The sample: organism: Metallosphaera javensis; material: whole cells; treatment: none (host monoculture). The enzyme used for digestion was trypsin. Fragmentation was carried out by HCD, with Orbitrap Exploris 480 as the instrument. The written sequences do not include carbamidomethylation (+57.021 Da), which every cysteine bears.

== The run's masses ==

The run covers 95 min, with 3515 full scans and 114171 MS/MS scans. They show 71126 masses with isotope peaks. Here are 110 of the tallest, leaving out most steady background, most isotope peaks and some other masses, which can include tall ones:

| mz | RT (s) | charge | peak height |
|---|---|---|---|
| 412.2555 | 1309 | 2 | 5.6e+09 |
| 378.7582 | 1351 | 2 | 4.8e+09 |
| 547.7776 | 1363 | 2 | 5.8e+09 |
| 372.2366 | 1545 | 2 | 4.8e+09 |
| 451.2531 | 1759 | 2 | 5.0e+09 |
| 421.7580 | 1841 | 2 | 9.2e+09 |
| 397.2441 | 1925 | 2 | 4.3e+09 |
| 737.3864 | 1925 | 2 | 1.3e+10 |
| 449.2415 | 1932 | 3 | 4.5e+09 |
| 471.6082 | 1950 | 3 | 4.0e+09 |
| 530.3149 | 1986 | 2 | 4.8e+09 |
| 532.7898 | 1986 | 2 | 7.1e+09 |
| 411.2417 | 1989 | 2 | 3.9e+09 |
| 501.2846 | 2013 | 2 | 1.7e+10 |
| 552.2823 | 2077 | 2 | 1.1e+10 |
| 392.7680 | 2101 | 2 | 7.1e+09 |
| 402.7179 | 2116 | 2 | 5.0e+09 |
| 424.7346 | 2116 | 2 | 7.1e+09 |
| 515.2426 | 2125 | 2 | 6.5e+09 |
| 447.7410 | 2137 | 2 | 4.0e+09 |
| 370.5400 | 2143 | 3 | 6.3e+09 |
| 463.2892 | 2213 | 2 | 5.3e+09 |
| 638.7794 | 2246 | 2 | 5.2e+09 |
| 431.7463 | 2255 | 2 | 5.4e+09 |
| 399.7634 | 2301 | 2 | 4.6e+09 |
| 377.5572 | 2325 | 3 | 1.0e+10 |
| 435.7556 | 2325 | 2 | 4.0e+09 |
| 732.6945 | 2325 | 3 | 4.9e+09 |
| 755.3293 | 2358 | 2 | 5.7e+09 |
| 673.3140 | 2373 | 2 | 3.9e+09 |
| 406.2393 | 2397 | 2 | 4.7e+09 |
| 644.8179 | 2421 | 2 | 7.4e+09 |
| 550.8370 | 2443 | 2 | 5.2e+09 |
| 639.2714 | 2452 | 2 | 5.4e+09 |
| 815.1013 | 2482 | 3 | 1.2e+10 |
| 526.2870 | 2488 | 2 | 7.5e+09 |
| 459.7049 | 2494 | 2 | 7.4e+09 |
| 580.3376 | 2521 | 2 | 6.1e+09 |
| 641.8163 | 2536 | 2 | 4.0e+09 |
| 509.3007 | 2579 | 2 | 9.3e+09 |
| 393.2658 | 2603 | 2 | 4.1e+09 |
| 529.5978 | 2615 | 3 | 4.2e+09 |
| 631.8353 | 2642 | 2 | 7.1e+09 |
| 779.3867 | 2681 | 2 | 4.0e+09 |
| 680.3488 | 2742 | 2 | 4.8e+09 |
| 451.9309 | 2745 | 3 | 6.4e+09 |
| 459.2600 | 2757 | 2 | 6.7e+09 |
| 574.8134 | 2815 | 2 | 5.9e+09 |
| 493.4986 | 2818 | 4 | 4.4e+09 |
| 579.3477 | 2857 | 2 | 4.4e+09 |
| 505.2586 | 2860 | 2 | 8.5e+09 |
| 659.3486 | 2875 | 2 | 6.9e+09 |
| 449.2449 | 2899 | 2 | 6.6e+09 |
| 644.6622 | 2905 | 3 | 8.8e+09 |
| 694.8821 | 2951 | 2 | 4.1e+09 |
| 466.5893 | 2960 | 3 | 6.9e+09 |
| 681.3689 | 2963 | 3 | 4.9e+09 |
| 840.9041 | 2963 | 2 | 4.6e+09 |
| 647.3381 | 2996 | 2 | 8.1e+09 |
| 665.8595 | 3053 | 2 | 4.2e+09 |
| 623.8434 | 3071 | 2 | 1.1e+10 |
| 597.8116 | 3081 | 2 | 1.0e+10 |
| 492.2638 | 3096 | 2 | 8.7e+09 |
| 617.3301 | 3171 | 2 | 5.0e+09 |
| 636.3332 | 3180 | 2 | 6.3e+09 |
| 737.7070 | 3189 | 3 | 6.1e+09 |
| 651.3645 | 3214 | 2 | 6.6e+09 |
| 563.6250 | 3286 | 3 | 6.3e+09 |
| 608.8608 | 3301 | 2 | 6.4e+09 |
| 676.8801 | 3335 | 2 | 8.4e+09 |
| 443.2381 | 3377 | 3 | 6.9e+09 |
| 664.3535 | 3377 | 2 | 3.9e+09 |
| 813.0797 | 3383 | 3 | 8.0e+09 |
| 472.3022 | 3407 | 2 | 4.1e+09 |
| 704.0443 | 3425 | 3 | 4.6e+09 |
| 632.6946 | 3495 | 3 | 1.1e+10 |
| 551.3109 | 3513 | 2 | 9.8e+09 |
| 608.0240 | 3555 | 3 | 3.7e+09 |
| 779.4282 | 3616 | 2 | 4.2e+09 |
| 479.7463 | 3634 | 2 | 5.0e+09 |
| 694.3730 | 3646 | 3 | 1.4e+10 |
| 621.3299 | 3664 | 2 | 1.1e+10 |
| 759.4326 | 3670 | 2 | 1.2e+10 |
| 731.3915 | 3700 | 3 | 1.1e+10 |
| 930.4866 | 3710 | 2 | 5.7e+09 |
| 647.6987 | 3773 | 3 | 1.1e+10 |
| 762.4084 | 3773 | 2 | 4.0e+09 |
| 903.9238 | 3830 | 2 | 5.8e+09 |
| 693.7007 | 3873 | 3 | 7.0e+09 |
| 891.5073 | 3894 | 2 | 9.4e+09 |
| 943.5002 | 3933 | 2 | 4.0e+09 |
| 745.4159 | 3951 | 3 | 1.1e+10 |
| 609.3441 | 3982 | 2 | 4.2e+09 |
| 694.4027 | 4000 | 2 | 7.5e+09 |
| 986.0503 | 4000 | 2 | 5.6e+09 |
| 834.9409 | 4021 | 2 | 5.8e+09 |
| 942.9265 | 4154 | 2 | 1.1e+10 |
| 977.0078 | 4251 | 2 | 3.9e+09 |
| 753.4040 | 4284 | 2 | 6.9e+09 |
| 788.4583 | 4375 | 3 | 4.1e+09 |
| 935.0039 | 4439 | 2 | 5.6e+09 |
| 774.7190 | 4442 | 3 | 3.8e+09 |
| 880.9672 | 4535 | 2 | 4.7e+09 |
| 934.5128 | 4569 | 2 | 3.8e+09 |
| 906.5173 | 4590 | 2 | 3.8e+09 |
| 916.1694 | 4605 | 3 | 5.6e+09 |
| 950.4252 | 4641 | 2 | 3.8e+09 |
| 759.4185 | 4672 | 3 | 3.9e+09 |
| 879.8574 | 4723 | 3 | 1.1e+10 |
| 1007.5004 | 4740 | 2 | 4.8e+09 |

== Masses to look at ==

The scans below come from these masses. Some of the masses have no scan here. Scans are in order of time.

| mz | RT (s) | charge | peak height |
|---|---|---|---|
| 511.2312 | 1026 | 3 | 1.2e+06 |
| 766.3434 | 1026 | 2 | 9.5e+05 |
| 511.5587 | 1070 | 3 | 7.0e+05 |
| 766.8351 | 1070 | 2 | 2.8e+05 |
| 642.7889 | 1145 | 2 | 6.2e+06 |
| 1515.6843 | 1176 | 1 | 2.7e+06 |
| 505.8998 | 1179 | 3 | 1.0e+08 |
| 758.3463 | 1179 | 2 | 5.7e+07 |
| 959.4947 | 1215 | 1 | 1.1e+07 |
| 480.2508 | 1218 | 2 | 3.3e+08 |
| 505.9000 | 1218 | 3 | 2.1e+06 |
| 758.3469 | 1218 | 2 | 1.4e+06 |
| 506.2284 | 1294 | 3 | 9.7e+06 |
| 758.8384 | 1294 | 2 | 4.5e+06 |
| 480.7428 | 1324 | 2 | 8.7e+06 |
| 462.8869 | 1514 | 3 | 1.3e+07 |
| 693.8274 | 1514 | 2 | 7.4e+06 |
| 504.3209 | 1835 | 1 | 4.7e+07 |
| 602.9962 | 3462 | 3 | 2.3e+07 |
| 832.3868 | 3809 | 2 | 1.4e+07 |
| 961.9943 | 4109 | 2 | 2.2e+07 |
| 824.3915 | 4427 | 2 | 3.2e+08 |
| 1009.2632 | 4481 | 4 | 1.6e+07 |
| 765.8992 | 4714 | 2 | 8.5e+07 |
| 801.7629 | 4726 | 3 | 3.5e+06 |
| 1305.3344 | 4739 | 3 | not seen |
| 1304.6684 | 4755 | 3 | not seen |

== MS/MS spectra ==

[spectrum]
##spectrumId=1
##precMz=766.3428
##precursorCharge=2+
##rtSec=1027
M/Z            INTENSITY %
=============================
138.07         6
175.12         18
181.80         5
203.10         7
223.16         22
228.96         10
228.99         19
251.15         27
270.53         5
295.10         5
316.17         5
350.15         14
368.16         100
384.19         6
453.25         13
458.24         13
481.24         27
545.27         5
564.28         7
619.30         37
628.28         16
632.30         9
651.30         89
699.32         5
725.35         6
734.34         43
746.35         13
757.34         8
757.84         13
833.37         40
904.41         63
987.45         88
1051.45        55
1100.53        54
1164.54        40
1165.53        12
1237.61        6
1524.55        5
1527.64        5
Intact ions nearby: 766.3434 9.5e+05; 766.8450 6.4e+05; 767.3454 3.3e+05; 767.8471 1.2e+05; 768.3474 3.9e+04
Marked peaks: 175.12 -> y(1), 203.10 -> a(2), 223.16 -> internal HL-CO, 251.15 -> internal HL, 350.15 -> b(3)-H2O, 368.16 -> b(3), 384.19 -> y(3)-NH3, 453.25 -> a(4), 458.24 -> y(4), 481.24 -> b(4), 545.27 -> y(5), 564.28 -> b(5)-CH4SO, 619.30 -> y(12)-CH4SO 2+, 628.28 -> b(5), 632.30 -> y(6), 651.30 -> y(12) 2+, 699.32 -> b(6), 734.34 -> prec-CH4SO 2+, 746.35 -> y(7), 757.34 -> prec-H2O 2+, 757.84 -> prec-NH3 2+, 833.37 -> y(8), 904.41 -> y(9), 987.45 -> y(10)-CH4SO, 1051.45 -> y(10), 1100.53 -> y(11)-CH4SO, 1164.54 -> y(11)
Suggested sequence: TEHLM[+15.9949]ASNSSGPER, 0.99

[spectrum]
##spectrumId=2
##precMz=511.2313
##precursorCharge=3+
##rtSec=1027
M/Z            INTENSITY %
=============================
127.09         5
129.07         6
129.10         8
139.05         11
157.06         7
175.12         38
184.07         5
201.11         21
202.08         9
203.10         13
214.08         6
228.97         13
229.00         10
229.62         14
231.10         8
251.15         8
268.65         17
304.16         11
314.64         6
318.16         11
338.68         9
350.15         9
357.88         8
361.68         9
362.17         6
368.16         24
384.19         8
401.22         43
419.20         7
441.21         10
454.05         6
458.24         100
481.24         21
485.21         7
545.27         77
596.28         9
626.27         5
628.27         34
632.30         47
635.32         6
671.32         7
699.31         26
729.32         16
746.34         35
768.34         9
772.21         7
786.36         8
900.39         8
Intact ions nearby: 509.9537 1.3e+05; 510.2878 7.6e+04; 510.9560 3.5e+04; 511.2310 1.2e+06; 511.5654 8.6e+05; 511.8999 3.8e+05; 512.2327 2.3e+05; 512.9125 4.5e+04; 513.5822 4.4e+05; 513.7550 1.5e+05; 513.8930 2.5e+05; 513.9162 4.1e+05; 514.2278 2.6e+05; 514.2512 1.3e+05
The same neutral mass as scan 1, at another charge and at about the same time. Recurring here: that scan's b(3), b(4), b(6), y(1), y(4), y(5), y(6) and y(7).
Marked peaks: 175.12 -> y(1), 184.07 -> internal SN-H2O, 201.11 -> y(3) 2+, 202.08 -> internal SN, 203.10 -> a(2), 229.62 -> y(4) 2+, 231.10 -> b(2), 251.15 -> internal HL, 304.16 -> y(2), 314.64 -> b(5) 2+, 368.16 -> b(3), 384.19 -> y(3)-NH3, 401.22 -> y(3), 419.20 -> internal LM[+15.9949]AS, 441.21 -> y(4)-NH3, 458.24 -> y(4), 481.24 -> b(4), 485.21 -> b(9)-H2O 2+, 545.27 -> y(5), 632.30 -> y(6), 635.32 -> b(6)-CH4SO, 671.32 -> a(6), 699.31 -> b(6), 729.32 -> y(7)-NH3, 746.34 -> y(7), 768.34 -> b(7)-H2O, 900.39 -> b(8)
Suggested sequence: TEHLM[+15.9949]ASNSSGPER, 0.99

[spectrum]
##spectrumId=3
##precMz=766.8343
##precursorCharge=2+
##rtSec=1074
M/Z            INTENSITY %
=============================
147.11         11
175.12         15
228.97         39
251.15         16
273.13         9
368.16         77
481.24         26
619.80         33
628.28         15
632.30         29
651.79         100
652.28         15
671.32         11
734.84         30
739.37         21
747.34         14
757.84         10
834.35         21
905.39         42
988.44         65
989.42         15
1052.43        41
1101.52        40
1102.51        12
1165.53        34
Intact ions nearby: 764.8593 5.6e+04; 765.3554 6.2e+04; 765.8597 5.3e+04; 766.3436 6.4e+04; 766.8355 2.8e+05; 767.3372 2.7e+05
Against scan 2, this peptide measures about 0.98 Da heavier. Shared peaks include scan 2's b(3), b(4), y(1) and y(6).
Marked peaks: 175.12 -> y(1), 251.15 -> internal HL, 368.16 -> b(3), 481.24 -> b(4), 619.80 -> y(12)-CH4SO 2+, 628.28 -> b(5), 632.30 -> y(6), 651.79 -> y(12) 2+, 734.84 -> prec-CH4SO 2+, 757.84 -> prec-H2O 2+, 834.35 -> y(8), 905.39 -> y(9), 988.44 -> y(10)-CH4SO, 1052.43 -> y(10), 1101.52 -> y(11)-CH4SO, 1165.53 -> y(11)
Suggested sequence: TEHLM[+15.9949]ASN[+0.9840]SSGPER, 0.95

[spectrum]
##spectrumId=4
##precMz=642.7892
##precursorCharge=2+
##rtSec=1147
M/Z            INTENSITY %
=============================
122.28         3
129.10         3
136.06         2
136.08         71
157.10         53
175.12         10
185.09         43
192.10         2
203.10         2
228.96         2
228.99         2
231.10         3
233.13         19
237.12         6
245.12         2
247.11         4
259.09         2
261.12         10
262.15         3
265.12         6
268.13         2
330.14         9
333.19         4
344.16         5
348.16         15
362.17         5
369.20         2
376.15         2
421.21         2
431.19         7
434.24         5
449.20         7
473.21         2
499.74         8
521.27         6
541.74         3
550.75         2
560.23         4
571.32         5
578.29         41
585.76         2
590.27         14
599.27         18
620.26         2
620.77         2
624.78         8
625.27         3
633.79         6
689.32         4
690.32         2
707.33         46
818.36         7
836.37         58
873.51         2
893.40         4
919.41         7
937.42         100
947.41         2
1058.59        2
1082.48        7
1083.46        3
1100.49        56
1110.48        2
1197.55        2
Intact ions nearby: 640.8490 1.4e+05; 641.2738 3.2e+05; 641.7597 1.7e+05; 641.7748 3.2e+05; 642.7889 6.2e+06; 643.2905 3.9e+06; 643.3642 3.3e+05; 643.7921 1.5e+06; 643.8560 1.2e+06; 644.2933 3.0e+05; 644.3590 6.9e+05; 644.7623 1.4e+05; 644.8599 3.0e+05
Marked peaks: 136.08 -> Y immonium, 157.10 -> a(2), 175.12 -> y(1), 185.09 -> b(2), 203.10 -> internal TE-CO, 231.10 -> internal TE, 233.13 -> internal PY-CO, 237.12 -> internal YT-CO, 245.12 -> y(2)-NH3, 247.11 -> internal YT-H2O, 259.09 -> internal EE, 261.12 -> internal PY, 262.15 -> y(2), 265.12 -> internal YT, 330.14 -> b(3)-H2O, 333.19 -> y(3), 344.16 -> internal PYT-H2O, 348.16 -> b(3), 362.17 -> internal PYT, 421.21 -> a(4), 431.19 -> b(4)-H2O, 434.24 -> y(4), 449.20 -> b(4), 521.27 -> y(5), 541.74 -> y(10)-H2O 2+, 550.75 -> y(10) 2+, 560.23 -> b(5)-H2O, 578.29 -> y(6), 590.27 -> y(11)-H2O 2+, 599.27 -> y(11) 2+, 620.26 -> internal PYTEE, 633.79 -> prec-H2O 2+, 689.32 -> y(7)-H2O, 707.33 -> y(7), 818.36 -> y(8)-H2O, 836.37 -> y(8), 919.41 -> y(9)-H2O, 937.42 -> y(9), 1082.48 -> y(10)-H2O, 1083.46 -> y(10)-NH3, 1100.49 -> y(10), 1197.55 -> y(11)
Suggested sequence: SPYTEEGSTASR, 0.99

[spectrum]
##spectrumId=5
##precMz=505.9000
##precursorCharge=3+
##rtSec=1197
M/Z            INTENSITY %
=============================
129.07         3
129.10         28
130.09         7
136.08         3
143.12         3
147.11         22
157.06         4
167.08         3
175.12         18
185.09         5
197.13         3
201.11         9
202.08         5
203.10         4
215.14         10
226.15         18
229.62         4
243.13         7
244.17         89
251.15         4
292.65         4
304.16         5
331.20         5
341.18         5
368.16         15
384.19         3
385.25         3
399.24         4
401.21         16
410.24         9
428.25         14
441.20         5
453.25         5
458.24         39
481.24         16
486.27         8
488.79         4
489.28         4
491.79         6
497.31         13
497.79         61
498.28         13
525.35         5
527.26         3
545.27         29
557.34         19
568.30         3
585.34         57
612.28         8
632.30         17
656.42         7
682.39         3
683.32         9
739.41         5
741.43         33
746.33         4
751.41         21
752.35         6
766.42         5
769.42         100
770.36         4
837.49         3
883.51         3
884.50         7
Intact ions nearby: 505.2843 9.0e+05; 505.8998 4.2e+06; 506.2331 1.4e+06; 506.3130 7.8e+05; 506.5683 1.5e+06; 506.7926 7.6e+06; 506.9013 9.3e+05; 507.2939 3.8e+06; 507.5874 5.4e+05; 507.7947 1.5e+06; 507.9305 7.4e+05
Relative to scan 1, the neutral mass is about 15.99 Da lighter. Shared peaks include scan 1's b(3), b(4), y(1), y(4), y(5) and y(6). Moved by the same mass: scan 1's b(5) to 612.28, b(6) to 683.32.
Marked peaks: 175.12 -> y(1), 201.11 -> y(3) 2+, 203.10 -> a(2), 229.62 -> y(4) 2+, 304.16 -> y(2), 368.16 -> b(3), 384.19 -> y(3)-NH3, 401.21 -> y(3), 441.20 -> y(4)-NH3, 453.25 -> a(4), 458.24 -> y(4), 481.24 -> b(4), 527.26 -> y(5)-H2O, 545.27 -> y(5), 612.28 -> b(5), 632.30 -> y(6), 683.32 -> b(6), 752.35 -> b(7)-H2O
Suggested sequence: TEHLMASNSSGPER, 0.99

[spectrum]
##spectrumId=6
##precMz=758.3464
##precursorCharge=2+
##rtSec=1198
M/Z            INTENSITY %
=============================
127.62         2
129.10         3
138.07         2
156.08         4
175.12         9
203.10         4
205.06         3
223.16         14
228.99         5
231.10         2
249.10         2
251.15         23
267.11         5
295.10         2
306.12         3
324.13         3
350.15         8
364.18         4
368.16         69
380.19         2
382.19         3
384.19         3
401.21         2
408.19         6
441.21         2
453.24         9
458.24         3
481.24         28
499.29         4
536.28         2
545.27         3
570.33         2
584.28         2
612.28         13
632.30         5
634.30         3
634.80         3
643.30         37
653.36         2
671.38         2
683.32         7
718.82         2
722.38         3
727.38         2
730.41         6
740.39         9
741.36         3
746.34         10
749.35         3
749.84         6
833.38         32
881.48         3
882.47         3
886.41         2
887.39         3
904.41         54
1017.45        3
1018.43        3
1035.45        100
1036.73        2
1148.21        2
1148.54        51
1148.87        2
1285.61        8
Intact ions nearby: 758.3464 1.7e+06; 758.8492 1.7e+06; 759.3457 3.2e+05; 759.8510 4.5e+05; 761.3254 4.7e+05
The same neutral mass as scan 5, at another charge and at about the same time. The peaks in common include scan 5's b(4), b(5), b(6), y(1), y(3), y(4), y(5) and y(6).
Marked peaks: 175.12 -> y(1), 203.10 -> a(2), 223.16 -> internal HL-CO, 231.10 -> b(2), 249.10 -> internal EH-H2O, 251.15 -> internal HL, 267.11 -> internal EH, 350.15 -> b(3)-H2O, 368.16 -> b(3), 380.19 -> internal EHL, 382.19 -> internal HLM, 384.19 -> y(3)-NH3, 401.21 -> y(3), 408.19 -> y(8)-H2O 2+, 441.21 -> y(4)-NH3, 453.24 -> a(4), 458.24 -> y(4), 481.24 -> b(4), 545.27 -> y(5), 612.28 -> b(5), 632.30 -> y(6), 634.30 -> y(12)-H2O 2+, 634.80 -> y(12)-NH3 2+, 643.30 -> y(12) 2+, 683.32 -> b(6), 746.34 -> y(7), 749.35 -> prec-H2O 2+, 833.38 -> y(8), 886.41 -> y(9)-H2O, 887.39 -> y(9)-NH3, 904.41 -> y(9), 1017.45 -> y(10)-H2O, 1018.43 -> y(10)-NH3, 1035.45 -> y(10), 1148.54 -> y(11), 1285.61 -> y(12)
Suggested sequence: TEHLMASNSSGPER, 0.99

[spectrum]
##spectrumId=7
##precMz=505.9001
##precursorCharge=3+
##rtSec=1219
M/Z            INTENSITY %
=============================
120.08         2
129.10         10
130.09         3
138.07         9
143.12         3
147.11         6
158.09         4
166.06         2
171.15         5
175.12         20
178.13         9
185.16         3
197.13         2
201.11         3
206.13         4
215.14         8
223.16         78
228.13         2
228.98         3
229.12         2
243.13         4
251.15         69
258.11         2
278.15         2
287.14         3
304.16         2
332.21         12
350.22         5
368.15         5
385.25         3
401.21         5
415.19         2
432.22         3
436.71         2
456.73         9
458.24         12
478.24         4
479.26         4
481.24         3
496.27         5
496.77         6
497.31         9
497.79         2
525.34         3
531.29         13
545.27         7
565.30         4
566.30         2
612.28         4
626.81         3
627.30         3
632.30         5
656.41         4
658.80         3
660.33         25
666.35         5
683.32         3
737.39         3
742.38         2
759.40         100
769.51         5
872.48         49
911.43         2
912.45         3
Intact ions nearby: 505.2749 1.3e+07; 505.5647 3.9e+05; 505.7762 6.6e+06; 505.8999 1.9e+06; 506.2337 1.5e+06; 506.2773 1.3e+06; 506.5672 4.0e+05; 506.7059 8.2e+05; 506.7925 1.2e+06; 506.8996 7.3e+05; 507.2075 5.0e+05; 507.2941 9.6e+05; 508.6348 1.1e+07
Same neutral mass as scan 6, at another charge and at about the same time. Shared peaks include scan 6's b(4), b(5), b(6), y(1), y(3), y(4), y(5) and y(6).
Marked peaks: 158.09 -> y(1)-NH3, 175.12 -> y(1), 201.11 -> y(3) 2+, 287.14 -> y(2)-NH3, 304.16 -> y(2), 368.15 -> b(3), 401.21 -> y(3), 458.24 -> y(4), 481.24 -> b(4), 545.27 -> y(5), 612.28 -> b(5), 632.30 -> y(6), 683.32 -> b(6)
Suggested sequence: TEHLMASNSSGPER, 0.90

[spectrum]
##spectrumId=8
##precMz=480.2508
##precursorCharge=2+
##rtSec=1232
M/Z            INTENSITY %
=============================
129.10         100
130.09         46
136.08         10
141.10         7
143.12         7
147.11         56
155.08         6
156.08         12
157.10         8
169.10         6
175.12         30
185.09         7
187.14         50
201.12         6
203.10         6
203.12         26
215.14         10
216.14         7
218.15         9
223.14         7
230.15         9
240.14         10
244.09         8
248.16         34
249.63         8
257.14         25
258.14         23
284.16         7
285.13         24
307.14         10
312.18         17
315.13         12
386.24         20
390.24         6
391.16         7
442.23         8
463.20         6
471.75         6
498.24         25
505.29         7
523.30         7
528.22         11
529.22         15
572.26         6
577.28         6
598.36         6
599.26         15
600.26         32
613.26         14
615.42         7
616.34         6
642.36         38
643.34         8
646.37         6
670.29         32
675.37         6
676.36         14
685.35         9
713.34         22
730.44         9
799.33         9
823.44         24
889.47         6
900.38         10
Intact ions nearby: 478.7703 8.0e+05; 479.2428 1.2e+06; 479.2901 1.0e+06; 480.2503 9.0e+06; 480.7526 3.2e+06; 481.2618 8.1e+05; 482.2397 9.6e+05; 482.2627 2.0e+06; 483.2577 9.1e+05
Marked peaks: 129.10 -> y(1)-H2O, 130.09 -> y(1)-NH3, 147.11 -> y(1), 230.15 -> y(2)-H2O, 248.16 -> y(2), 257.14 -> a(2), 285.13 -> b(2), 315.13 -> internal NEA, 391.16 -> internal FNE, 528.22 -> b(4), 599.26 -> b(5), 675.37 -> y(6)
Suggested sequence: HFNEALTK, 0.99

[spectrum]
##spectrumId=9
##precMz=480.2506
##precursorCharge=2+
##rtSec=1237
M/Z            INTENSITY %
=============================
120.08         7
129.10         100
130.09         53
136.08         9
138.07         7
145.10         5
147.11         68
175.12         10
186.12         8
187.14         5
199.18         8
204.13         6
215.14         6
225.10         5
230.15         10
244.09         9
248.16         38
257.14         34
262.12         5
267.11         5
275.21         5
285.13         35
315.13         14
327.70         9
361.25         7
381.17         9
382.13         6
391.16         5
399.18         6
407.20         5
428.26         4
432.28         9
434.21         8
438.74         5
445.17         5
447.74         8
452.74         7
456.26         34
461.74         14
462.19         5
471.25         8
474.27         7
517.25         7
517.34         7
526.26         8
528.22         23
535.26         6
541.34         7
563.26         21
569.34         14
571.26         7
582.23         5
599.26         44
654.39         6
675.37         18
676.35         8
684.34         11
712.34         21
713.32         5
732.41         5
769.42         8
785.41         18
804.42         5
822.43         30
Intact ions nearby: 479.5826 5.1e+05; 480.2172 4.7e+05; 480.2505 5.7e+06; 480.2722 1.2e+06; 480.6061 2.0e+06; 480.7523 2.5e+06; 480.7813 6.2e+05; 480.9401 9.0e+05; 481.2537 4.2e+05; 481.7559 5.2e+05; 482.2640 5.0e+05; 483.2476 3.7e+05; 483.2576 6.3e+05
The same precursor as scan 8 and at about the same time. Shared peaks include that scan's b(2), b(4), b(5), y(1), y(2) and y(6).
Marked peaks: 120.08 -> F immonium, 129.10 -> y(1)-H2O, 130.09 -> y(1)-NH3, 147.11 -> y(1), 187.14 -> internal LT-CO, 215.14 -> internal LT, 230.15 -> y(2)-H2O, 244.09 -> internal NE, 248.16 -> y(2), 257.14 -> a(2), 262.12 -> internal FN, 285.13 -> b(2), 315.13 -> internal NEA, 361.25 -> y(3), 381.17 -> b(3)-H2O, 391.16 -> internal FNE, 399.18 -> b(3), 407.20 -> b(7) 2+, 432.28 -> y(4), 471.25 -> prec-H2O 2+, 528.22 -> b(4), 571.26 -> a(5), 582.23 -> b(5)-NH3, 599.26 -> b(5), 675.37 -> y(6), 684.34 -> a(6), 712.34 -> b(6), 804.42 -> y(7)-H2O, 822.43 -> y(7)
Suggested sequence: HFNEALTK, 0.99
Another precursor seems to contribute: RLGELTDHELKK, 3+, precursor 480.27. Ions: 275.21 -> y(2), 456.26 -> b(4), 569.34 -> b(5), 654.39 -> y(5), 769.42 -> y(6), 785.41 -> b(7)

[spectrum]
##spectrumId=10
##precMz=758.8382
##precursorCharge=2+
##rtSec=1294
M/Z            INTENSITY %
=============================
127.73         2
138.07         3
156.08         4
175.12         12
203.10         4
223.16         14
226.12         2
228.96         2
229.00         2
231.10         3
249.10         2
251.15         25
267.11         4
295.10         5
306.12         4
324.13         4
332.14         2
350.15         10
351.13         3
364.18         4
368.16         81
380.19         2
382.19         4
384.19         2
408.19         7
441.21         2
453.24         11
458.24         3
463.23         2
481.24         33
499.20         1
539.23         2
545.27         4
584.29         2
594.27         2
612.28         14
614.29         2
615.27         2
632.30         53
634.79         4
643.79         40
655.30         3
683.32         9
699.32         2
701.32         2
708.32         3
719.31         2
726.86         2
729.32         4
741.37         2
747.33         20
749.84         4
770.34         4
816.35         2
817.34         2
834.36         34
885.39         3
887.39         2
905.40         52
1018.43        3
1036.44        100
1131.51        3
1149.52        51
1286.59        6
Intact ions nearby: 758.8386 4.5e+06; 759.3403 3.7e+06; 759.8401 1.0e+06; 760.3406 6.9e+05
Compared with scan 7, this peptide measures about 0.98 Da heavier. Recurring here: that scan's b(3), b(4), b(5), b(6), y(1), y(4) and y(6).
Marked peaks: 175.12 -> y(1), 203.10 -> a(2), 223.16 -> internal HL-CO, 231.10 -> b(2), 249.10 -> internal EH-H2O, 251.15 -> internal HL, 267.11 -> internal EH, 350.15 -> b(3)-H2O, 368.16 -> b(3), 380.19 -> internal EHL, 382.19 -> internal HLM, 384.19 -> y(3)-NH3, 441.21 -> y(4)-NH3, 453.24 -> a(4), 458.24 -> y(4), 463.23 -> b(4)-H2O, 481.24 -> b(4), 584.29 -> a(5), 594.27 -> b(5)-H2O, 612.28 -> b(5), 614.29 -> y(6)-H2O, 615.27 -> y(6)-NH3, 632.30 -> y(6), 634.79 -> y(12)-H2O 2+, 643.79 -> y(12) 2+, 683.32 -> b(6), 708.32 -> y(13) 2+, 729.32 -> y(7)-H2O, 747.33 -> y(7), 749.84 -> prec-H2O 2+, 816.35 -> y(8)-H2O, 817.34 -> y(8)-NH3, 834.36 -> y(8), 885.39 -> b(8), 887.39 -> y(9)-H2O, 905.40 -> y(9), 1018.43 -> y(10)-H2O, 1036.44 -> y(10), 1131.51 -> y(11)-H2O, 1149.52 -> y(11), 1286.59 -> y(12)
Suggested sequence: TEHLMASN[+0.9840]SSGPER, 0.99

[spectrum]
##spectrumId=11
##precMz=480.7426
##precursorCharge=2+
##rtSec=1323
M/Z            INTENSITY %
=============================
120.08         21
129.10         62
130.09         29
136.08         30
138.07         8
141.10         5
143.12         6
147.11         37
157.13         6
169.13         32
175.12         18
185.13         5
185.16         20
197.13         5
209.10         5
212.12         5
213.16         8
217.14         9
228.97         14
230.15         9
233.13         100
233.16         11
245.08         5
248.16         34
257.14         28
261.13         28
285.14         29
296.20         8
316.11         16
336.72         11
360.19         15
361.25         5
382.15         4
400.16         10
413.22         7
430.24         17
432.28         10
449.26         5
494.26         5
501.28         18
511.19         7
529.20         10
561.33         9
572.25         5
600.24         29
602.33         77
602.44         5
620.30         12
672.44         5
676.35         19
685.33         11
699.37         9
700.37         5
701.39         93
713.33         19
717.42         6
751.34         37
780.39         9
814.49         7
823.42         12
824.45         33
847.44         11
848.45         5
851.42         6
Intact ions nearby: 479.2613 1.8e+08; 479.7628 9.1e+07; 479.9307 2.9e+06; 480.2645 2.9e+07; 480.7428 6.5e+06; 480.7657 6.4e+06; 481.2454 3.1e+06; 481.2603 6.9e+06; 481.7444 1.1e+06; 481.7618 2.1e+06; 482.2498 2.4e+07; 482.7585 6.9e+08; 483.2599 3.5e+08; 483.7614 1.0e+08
Compared with scan 8, the neutral mass is about 0.98 Da heavier. Recurring here: that scan's b(2), y(1) and y(2). Shifted by that mass: that scan's b(4) to 529.20, b(5) to 600.24, y(6) to 676.35.
Marked peaks: 120.08 -> F immonium, 129.10 -> y(1)-H2O, 130.09 -> y(1)-NH3, 147.11 -> y(1), 230.15 -> y(2)-H2O, 248.16 -> y(2), 257.14 -> a(2), 285.14 -> b(2), 316.11 -> internal N[+0.9840]EA, 361.25 -> y(3), 382.15 -> b(3)-H2O, 400.16 -> b(3), 432.28 -> y(4), 511.19 -> b(4)-H2O, 529.20 -> b(4), 561.33 -> y(5), 572.25 -> a(5), 600.24 -> b(5), 676.35 -> y(6), 685.33 -> a(6), 713.33 -> b(6), 823.42 -> y(7)
Suggested sequence: HFN[+0.9840]EALTK, 0.99

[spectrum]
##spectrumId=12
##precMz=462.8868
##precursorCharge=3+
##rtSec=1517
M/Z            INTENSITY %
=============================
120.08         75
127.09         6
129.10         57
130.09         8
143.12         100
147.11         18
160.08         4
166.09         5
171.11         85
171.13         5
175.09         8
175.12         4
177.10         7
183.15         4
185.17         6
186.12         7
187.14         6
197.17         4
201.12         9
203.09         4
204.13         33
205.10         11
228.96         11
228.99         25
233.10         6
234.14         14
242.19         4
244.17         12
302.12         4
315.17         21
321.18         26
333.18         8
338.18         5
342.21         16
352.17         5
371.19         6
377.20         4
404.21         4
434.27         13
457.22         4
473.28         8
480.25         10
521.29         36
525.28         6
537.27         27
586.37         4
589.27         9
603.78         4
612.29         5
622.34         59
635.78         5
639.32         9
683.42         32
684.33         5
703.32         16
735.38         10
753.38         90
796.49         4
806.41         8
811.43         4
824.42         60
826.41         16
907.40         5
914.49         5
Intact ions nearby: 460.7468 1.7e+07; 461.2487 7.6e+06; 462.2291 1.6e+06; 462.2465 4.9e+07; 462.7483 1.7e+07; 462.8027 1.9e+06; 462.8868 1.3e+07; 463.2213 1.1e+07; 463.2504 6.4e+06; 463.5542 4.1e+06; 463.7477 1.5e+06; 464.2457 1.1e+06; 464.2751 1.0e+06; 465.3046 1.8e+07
Marked peaks: 120.08 -> F immonium, 129.10 -> y(1)-H2O, 130.09 -> y(1)-NH3, 147.11 -> y(1), 186.12 -> y(2)-H2O, 204.13 -> y(2), 315.17 -> y(3)-H2O, 333.18 -> y(3), 457.22 -> prec-NH3 3+, 480.25 -> y(4), 537.27 -> y(5), 635.78 -> y(11)-NH3 2+, 907.40 -> b(8)
Suggested sequence: VMRGD[+14.0157]NYGFEGK, 0.60 or VMR[+14.0157]GDNYGFEGK, 0.25 or something unlisted, 0.15
Too few site-determining ions to place the modification firmly.

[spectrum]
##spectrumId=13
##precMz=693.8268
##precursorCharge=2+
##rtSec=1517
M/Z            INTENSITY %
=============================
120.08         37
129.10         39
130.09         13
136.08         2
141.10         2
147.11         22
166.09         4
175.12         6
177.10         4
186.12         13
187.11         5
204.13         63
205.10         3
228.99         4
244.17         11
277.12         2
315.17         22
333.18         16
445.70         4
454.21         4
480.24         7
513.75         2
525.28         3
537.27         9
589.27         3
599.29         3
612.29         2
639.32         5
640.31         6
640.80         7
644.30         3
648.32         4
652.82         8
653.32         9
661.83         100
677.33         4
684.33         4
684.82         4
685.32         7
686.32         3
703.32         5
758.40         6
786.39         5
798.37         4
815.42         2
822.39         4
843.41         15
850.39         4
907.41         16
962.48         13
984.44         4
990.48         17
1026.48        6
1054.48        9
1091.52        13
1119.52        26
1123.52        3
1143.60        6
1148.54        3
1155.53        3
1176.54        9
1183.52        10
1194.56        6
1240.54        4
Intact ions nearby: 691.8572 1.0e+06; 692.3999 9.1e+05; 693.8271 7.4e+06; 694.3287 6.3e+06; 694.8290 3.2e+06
Marked peaks: no ion series assigned
Suggested sequence: unknown

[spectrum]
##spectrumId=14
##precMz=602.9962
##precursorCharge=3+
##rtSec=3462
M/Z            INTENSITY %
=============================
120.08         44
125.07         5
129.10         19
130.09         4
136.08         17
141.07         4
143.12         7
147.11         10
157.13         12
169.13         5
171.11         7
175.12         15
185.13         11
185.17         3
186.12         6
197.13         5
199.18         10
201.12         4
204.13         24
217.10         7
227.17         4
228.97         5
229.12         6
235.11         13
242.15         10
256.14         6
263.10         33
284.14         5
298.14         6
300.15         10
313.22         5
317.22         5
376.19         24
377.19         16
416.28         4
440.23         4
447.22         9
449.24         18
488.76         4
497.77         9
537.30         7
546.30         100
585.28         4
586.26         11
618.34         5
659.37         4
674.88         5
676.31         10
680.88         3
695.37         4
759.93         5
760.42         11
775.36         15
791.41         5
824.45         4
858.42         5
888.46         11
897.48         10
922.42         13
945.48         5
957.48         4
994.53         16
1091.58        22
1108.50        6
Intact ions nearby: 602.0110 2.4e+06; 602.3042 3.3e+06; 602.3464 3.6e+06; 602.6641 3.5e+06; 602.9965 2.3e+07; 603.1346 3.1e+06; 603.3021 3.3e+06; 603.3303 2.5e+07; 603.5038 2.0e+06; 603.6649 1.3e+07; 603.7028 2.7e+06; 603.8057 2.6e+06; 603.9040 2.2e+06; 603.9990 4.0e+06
Marked peaks: 120.08 -> F immonium, 129.10 -> y(1)-H2O, 130.09 -> y(1)-NH3, 143.12 -> internal IG-CO, 147.11 -> y(1), 157.13 -> internal LA-CO, 169.13 -> internal VP-CO, 171.11 -> internal IG, 185.13 -> internal LA, 186.12 -> y(2)-H2O, 197.13 -> internal VP, 201.12 -> internal DL-CO, 204.13 -> y(2), 229.12 -> internal DL, 235.11 -> a(2), 242.15 -> internal AIG, 263.10 -> b(2), 300.15 -> internal DLA, 317.22 -> y(3), 376.19 -> b(3), 416.28 -> y(4), 440.23 -> y(9)-H2O 2+, 447.22 -> b(4), 449.24 -> y(9) 2+, 488.76 -> y(10)-H2O 2+, 497.77 -> y(10) 2+, 546.30 -> y(11) 2+, 659.37 -> y(7), 680.88 -> y(14) 2+, 760.42 -> y(8), 897.48 -> y(9), 994.53 -> y(10), 1091.58 -> y(11)
Suggested sequence: FDLAIGVPPHTGADVIGK, 0.99

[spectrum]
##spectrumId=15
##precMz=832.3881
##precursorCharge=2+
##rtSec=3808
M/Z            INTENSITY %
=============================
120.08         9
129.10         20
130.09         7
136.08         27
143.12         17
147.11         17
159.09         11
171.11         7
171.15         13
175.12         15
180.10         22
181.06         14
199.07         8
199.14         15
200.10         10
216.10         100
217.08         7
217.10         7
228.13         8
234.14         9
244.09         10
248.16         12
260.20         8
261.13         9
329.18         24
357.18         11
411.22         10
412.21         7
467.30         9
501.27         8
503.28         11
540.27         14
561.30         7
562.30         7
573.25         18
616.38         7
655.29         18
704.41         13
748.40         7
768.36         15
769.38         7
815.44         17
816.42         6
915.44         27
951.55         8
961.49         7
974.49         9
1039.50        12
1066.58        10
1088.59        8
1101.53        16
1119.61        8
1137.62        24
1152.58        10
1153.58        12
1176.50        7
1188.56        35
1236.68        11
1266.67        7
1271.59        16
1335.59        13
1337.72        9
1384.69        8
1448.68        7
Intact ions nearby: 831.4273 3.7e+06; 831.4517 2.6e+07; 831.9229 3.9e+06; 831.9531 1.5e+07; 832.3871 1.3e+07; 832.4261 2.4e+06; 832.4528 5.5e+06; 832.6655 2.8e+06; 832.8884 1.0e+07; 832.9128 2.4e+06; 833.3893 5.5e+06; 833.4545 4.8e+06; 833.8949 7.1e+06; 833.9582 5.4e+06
Marked peaks: 120.08 -> F immonium, 129.10 -> y(1)-H2O, 130.09 -> y(1)-NH3, 136.08 -> Y immonium, 147.11 -> y(1), 159.09 -> W immonium, 199.07 -> b(2)-NH3, 216.10 -> b(2), 248.16 -> y(2), 261.13 -> internal IM[+15.9949], 329.18 -> b(3), 411.22 -> y(3), 540.27 -> y(4), 655.29 -> y(5), 915.44 -> y(7), 1101.53 -> y(8), 1188.56 -> y(9), 1271.59 -> y(10)-CH4SO, 1335.59 -> y(10), 1448.68 -> y(11)
Suggested sequence: SQIM[+15.9949]SWFLDEYTK, 0.99

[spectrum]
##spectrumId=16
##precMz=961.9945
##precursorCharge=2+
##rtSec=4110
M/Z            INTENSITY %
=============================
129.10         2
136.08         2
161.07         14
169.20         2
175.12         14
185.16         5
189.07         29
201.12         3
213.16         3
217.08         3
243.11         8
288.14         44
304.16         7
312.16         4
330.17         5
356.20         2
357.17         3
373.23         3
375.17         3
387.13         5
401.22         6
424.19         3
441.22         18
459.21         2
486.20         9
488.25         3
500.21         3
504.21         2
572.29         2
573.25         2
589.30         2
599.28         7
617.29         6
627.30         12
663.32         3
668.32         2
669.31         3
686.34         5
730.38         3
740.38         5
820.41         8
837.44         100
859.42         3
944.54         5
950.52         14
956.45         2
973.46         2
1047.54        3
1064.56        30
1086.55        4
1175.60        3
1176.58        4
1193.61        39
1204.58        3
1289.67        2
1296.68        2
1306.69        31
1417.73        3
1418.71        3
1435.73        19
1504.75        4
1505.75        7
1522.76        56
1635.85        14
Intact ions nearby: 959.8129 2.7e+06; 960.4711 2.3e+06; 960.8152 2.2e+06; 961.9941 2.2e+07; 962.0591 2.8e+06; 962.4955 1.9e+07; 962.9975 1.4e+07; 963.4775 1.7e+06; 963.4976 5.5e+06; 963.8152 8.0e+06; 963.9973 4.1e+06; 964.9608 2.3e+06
Marked peaks: no ion series assigned
Suggested sequence: unidentified

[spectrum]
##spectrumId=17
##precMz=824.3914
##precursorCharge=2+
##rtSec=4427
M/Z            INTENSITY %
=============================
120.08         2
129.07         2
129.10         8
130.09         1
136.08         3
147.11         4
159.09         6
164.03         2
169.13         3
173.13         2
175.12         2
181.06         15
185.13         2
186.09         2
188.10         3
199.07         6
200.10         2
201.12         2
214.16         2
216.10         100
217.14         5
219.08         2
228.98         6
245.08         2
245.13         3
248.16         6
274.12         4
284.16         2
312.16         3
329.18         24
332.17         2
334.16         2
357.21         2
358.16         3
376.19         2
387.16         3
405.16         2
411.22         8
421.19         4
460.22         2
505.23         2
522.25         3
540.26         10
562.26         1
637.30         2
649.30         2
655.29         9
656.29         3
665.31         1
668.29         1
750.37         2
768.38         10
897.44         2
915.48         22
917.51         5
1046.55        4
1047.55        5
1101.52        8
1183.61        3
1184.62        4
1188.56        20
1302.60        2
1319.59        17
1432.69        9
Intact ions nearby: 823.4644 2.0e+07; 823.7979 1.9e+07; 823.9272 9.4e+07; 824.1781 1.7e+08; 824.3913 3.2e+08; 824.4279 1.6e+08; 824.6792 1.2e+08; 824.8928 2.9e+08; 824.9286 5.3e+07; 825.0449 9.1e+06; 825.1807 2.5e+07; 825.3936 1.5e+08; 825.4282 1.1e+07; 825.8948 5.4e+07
Relative to scan 15, the neutral mass is about 15.99 Da lighter. The peaks in common include that scan's b(3), y(1), y(2), y(3), y(4), y(5), y(8) and y(9). Moved by the same mass: scan 15's y(10) to 1319.59, y(11) to 1432.69.
Marked peaks: 120.08 -> F immonium, 129.10 -> y(1)-H2O, 130.09 -> y(1)-NH3, 136.08 -> Y immonium, 147.11 -> y(1), 159.09 -> W immonium, 188.10 -> a(2), 199.07 -> b(2)-NH3, 216.10 -> b(2), 217.14 -> internal IM-CO, 219.08 -> internal MS, 245.08 -> internal DE, 245.13 -> internal IM, 248.16 -> y(2), 274.12 -> internal SW, 312.16 -> b(3)-NH3, 329.18 -> b(3), 334.16 -> internal WF, 358.16 -> internal LDE, 376.19 -> internal FLD, 405.16 -> internal MSW, 411.22 -> y(3), 421.19 -> internal SWF, 460.22 -> b(4), 505.23 -> internal FLDE, 522.25 -> y(4)-H2O, 540.26 -> y(4), 562.26 -> internal WFLD, 655.29 -> y(5), 750.37 -> y(6)-H2O, 768.38 -> y(6), 897.44 -> y(7)-H2O, 1101.52 -> y(8), 1188.56 -> y(9), 1319.59 -> y(10), 1432.69 -> y(11)
Suggested sequence: SQIMSWFLDEYTK, 0.99

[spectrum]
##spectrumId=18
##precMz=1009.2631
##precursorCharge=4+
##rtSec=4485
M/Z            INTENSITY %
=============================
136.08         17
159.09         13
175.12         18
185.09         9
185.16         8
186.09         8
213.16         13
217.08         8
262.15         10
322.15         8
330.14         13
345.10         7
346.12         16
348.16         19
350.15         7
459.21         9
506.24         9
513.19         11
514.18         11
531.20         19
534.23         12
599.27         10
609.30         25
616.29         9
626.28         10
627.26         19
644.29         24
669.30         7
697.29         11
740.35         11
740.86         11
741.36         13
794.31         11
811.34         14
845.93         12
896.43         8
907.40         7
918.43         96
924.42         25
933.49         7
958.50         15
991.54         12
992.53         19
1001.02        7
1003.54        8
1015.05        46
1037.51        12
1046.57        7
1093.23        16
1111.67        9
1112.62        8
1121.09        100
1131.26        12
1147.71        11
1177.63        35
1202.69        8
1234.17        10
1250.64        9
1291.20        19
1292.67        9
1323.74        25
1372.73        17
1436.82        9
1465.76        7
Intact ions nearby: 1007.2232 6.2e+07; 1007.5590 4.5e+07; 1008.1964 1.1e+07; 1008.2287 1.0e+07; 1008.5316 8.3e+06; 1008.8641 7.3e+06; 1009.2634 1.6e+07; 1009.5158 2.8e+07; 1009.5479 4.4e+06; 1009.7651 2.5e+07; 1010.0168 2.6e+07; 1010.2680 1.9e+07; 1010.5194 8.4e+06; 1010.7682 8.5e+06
Marked peaks: 136.08 -> Y immonium, 159.09 -> W immonium, 175.12 -> y(1), 185.09 -> internal PS, 186.09 -> b(2), 217.08 -> internal SE, 262.15 -> y(2), 322.15 -> internal YW-CO, 330.14 -> internal PSY-H2O, 346.12 -> internal SEE, 348.16 -> internal PSY, 350.15 -> internal YW, 459.21 -> internal SEEI, 513.19 -> b(5)-H2O, 514.18 -> b(5)-NH3, 531.20 -> b(5), 534.23 -> internal PSYW, 609.30 -> y(5), 616.29 -> a(6), 626.28 -> b(6)-H2O, 627.26 -> b(6)-NH3, 644.29 -> b(6), 697.29 -> internal PSYWY, 740.35 -> b(7)-NH3, 740.86 -> y(13) 2+, 811.34 -> internal PSYWYN, 845.93 -> y(15) 2+, 918.43 -> y(8), 924.42 -> b(9)-NH3, 958.50 -> y(17) 2+, 1015.05 -> y(18) 2+, 1093.23 -> y(28) 3+, 1121.09 -> y(20) 2+, 1177.63 -> y(21) 2+, 1234.17 -> y(22) 2+, 1291.20 -> y(23) 2+, 1372.73 -> y(24) 2+, 1465.76 -> y(25) 2+
Suggested sequence: ANSEEIIPSYWYNIIPDLPKPLPPPRDPPDAEFSR, 0.99

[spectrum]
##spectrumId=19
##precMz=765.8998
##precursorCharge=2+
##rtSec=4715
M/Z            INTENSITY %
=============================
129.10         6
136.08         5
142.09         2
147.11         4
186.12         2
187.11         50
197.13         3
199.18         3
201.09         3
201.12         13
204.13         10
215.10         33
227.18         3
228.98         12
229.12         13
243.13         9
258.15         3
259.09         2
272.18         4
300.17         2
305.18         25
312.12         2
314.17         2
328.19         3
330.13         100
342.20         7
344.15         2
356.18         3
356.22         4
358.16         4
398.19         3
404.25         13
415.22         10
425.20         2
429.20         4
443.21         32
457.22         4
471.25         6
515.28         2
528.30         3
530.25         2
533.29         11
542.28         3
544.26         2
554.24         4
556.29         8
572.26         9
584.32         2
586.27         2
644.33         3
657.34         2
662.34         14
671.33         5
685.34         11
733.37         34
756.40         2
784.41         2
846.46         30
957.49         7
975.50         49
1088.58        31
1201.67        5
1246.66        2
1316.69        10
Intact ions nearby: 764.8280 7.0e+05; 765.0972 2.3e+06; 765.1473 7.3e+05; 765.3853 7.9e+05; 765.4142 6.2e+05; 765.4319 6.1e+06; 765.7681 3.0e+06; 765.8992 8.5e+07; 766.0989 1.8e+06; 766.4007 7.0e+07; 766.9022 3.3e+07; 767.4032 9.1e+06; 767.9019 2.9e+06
Marked peaks: 129.10 -> y(1)-H2O, 147.11 -> y(1), 186.12 -> y(2)-H2O, 187.11 -> a(2), 199.18 -> internal LL-CO, 201.09 -> internal AE, 201.12 -> internal VT, 204.13 -> y(2), 215.10 -> b(2), 227.18 -> internal LL, 229.12 -> internal DL, 243.13 -> internal LE, 258.15 -> internal VTG, 259.09 -> internal EE, 305.18 -> y(3), 312.12 -> b(3)-H2O, 314.17 -> internal EIA, 328.19 -> internal VDL, 330.13 -> b(3), 342.20 -> internal DLL, 356.22 -> internal LLE, 358.16 -> internal EEV, 404.25 -> y(4), 415.22 -> y(8)-NH3 2+, 425.20 -> b(4)-H2O, 429.20 -> internal AEEV, 443.21 -> b(4), 471.25 -> internal DLLE, 515.28 -> y(5)-H2O, 528.30 -> a(5), 533.29 -> y(5), 556.29 -> b(5), 644.33 -> y(6)-H2O, 657.34 -> a(6), 662.34 -> y(6), 685.34 -> b(6), 733.37 -> y(7), 846.46 -> y(8), 957.49 -> y(9)-H2O, 975.50 -> y(9), 1088.58 -> y(10), 1201.67 -> y(11), 1316.69 -> y(12)
Suggested sequence: DVDLLEIAEEVTGK, 0.99

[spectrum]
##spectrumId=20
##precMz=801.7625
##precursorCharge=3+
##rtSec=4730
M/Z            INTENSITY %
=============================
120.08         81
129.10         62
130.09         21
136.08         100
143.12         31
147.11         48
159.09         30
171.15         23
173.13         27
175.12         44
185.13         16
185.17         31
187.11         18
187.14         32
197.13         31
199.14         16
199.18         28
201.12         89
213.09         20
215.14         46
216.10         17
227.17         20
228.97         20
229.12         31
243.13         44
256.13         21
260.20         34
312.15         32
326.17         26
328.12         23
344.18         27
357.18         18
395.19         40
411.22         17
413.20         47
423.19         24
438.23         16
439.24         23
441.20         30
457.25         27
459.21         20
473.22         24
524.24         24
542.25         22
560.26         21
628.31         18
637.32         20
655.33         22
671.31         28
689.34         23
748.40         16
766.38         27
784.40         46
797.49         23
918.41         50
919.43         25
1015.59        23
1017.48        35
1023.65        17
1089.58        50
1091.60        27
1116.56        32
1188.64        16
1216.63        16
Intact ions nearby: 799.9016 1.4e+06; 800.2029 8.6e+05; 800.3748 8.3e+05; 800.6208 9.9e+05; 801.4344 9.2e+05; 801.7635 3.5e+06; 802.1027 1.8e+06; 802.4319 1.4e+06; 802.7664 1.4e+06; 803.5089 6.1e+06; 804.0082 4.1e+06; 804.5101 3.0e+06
Marked peaks: 129.10 -> y(1)-H2O, 130.09 -> y(1)-NH3, 136.08 -> Y immonium, 147.11 -> y(1), 201.12 -> a(2), 229.12 -> b(2), 411.22 -> y(3), 918.41 -> y(7), 1017.48 -> y(8), 1089.58 -> b(9), 1116.56 -> y(9), 1188.64 -> b(10)
Suggested sequence: DIIKYVLEDVVVVYQESYTK, 0.90

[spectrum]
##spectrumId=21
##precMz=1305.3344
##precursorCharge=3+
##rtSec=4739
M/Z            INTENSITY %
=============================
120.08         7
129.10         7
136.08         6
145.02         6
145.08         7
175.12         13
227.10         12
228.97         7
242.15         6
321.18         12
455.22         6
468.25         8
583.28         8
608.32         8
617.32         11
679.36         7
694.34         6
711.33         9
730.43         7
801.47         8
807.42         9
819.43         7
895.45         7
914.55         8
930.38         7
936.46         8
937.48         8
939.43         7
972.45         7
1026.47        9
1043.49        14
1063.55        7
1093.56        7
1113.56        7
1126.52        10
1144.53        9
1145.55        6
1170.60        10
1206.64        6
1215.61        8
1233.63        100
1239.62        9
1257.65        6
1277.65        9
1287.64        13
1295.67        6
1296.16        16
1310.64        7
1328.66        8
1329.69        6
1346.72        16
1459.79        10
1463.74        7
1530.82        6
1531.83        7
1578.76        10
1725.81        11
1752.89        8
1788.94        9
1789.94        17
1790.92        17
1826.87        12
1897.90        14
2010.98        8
Marked peaks: 129.10 -> y(1)-H2O, 242.15 -> b(3), 321.18 -> y(3), 608.32 -> y(6), 617.32 -> y(12) 2+, 679.36 -> y(7), 807.42 -> y(8), 936.46 -> y(9), 1043.49 -> b(10), 1126.52 -> b(11)-H2O, 1144.53 -> b(11), 1215.61 -> y(12)-H2O, 1233.63 -> y(12), 1239.62 -> b(12)-H2O, 1310.64 -> b(13)-H2O, 1328.66 -> b(13), 1329.69 -> y(13)-NH3, 1346.72 -> y(13), 1459.79 -> y(14)
Suggested sequence: ALGVETDEDITLAVSLDPQIQN[+0.9840]ELLPSLEQASSISSK at M+2, 0.55 or ALGVETDEDITLAVSLDPQIQ[+0.9840]NELLPSLEQASSISSK at M+2, 0.15 or ALGVETDEDITLAVSLDPQ[+0.9840]IQNELLPSLEQASSISSK at M+2, 0.15 or something unlisted, 0.15

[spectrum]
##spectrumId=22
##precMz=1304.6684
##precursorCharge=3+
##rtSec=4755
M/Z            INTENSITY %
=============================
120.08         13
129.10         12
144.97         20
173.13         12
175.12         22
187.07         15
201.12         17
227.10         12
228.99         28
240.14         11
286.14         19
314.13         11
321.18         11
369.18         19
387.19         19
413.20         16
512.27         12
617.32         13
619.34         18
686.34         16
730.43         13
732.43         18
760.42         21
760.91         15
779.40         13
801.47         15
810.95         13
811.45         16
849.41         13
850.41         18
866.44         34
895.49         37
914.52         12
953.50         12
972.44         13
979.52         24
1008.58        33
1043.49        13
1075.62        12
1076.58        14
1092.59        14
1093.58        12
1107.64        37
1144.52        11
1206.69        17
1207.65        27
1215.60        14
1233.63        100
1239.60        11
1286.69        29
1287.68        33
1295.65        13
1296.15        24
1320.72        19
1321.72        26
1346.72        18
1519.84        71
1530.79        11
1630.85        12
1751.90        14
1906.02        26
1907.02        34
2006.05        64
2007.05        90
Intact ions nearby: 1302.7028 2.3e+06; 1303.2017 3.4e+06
Marked peaks: 129.10 -> y(1)-H2O, 321.18 -> y(3), 617.32 -> y(12) 2+, 686.34 -> b(7), 1043.49 -> b(10), 1233.63 -> y(12), 1346.72 -> y(13)
Suggested sequence: ALGVETDEDITLAVSLDPQIQN[+0.9840]ELLPSLEQASSISSK, 0.35 or ALGVETDEDITLAVSLDPQIQ[+0.9840]NELLPSLEQASSISSK, 0.10 or ALGVETDEDITLAVSLDPQ[+0.9840]IQNELLPSLEQASSISSK, 0.10 or ALGVETDEDITLAVSLDPQIQNELLPSLEQASSISSK at M+1, 0.05 or something unlisted, 0.40
Either deamidation, or the instrument picked a heavier isotope.

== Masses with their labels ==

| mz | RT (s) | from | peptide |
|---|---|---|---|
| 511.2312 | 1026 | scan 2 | TEHLM[+15.9949]ASNSSGPER |
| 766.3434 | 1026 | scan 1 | TEHLM[+15.9949]ASNSSGPER |
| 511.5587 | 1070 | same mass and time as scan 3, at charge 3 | TEHLM[+15.9949]ASN[+0.9840]SSGPER |
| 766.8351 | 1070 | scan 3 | TEHLM[+15.9949]ASN[+0.9840]SSGPER |
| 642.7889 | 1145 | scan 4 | SPYTEEGSTASR |
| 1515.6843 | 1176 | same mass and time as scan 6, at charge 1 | TEHLMASNSSGPER |
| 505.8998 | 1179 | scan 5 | TEHLMASNSSGPER |
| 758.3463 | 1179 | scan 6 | TEHLMASNSSGPER |
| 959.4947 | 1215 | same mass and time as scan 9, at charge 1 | HFNEALTK |
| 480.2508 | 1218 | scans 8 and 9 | HFNEALTK |
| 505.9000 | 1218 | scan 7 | TEHLMASNSSGPER |
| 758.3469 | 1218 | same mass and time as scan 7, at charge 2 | TEHLMASNSSGPER |
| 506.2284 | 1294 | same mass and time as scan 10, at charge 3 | TEHLMASN[+0.9840]SSGPER |
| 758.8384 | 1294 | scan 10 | TEHLMASN[+0.9840]SSGPER |
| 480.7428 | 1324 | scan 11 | HFN[+0.9840]EALTK |
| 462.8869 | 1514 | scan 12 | VMRGD[+14.0157]NYGFEGK (site uncertain) |
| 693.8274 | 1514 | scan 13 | not assigned |
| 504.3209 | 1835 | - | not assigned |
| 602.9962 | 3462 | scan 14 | FDLAIGVPPHTGADVIGK |
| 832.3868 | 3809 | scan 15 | SQIM[+15.9949]SWFLDEYTK |
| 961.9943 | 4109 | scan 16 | not assigned |
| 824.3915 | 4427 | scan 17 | SQIMSWFLDEYTK |
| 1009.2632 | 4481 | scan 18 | ANSEEIIPSYWYNIIPDLPKPLPPPRDPPDAEFSR |
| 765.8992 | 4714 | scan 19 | DVDLLEIAEEVTGK |
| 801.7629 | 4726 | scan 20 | DIIKYVLEDVVVVYQESYTK |
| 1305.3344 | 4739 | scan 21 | ALGVETDEDITLAVSLDPQIQN[+0.9840]ELLPSLEQASSISSK at M+2 (uncertain) |
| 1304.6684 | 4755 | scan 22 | ALGVETDEDITLAVSLDPQIQN[+0.9840]ELLPSLEQASSISSK (only a guess) |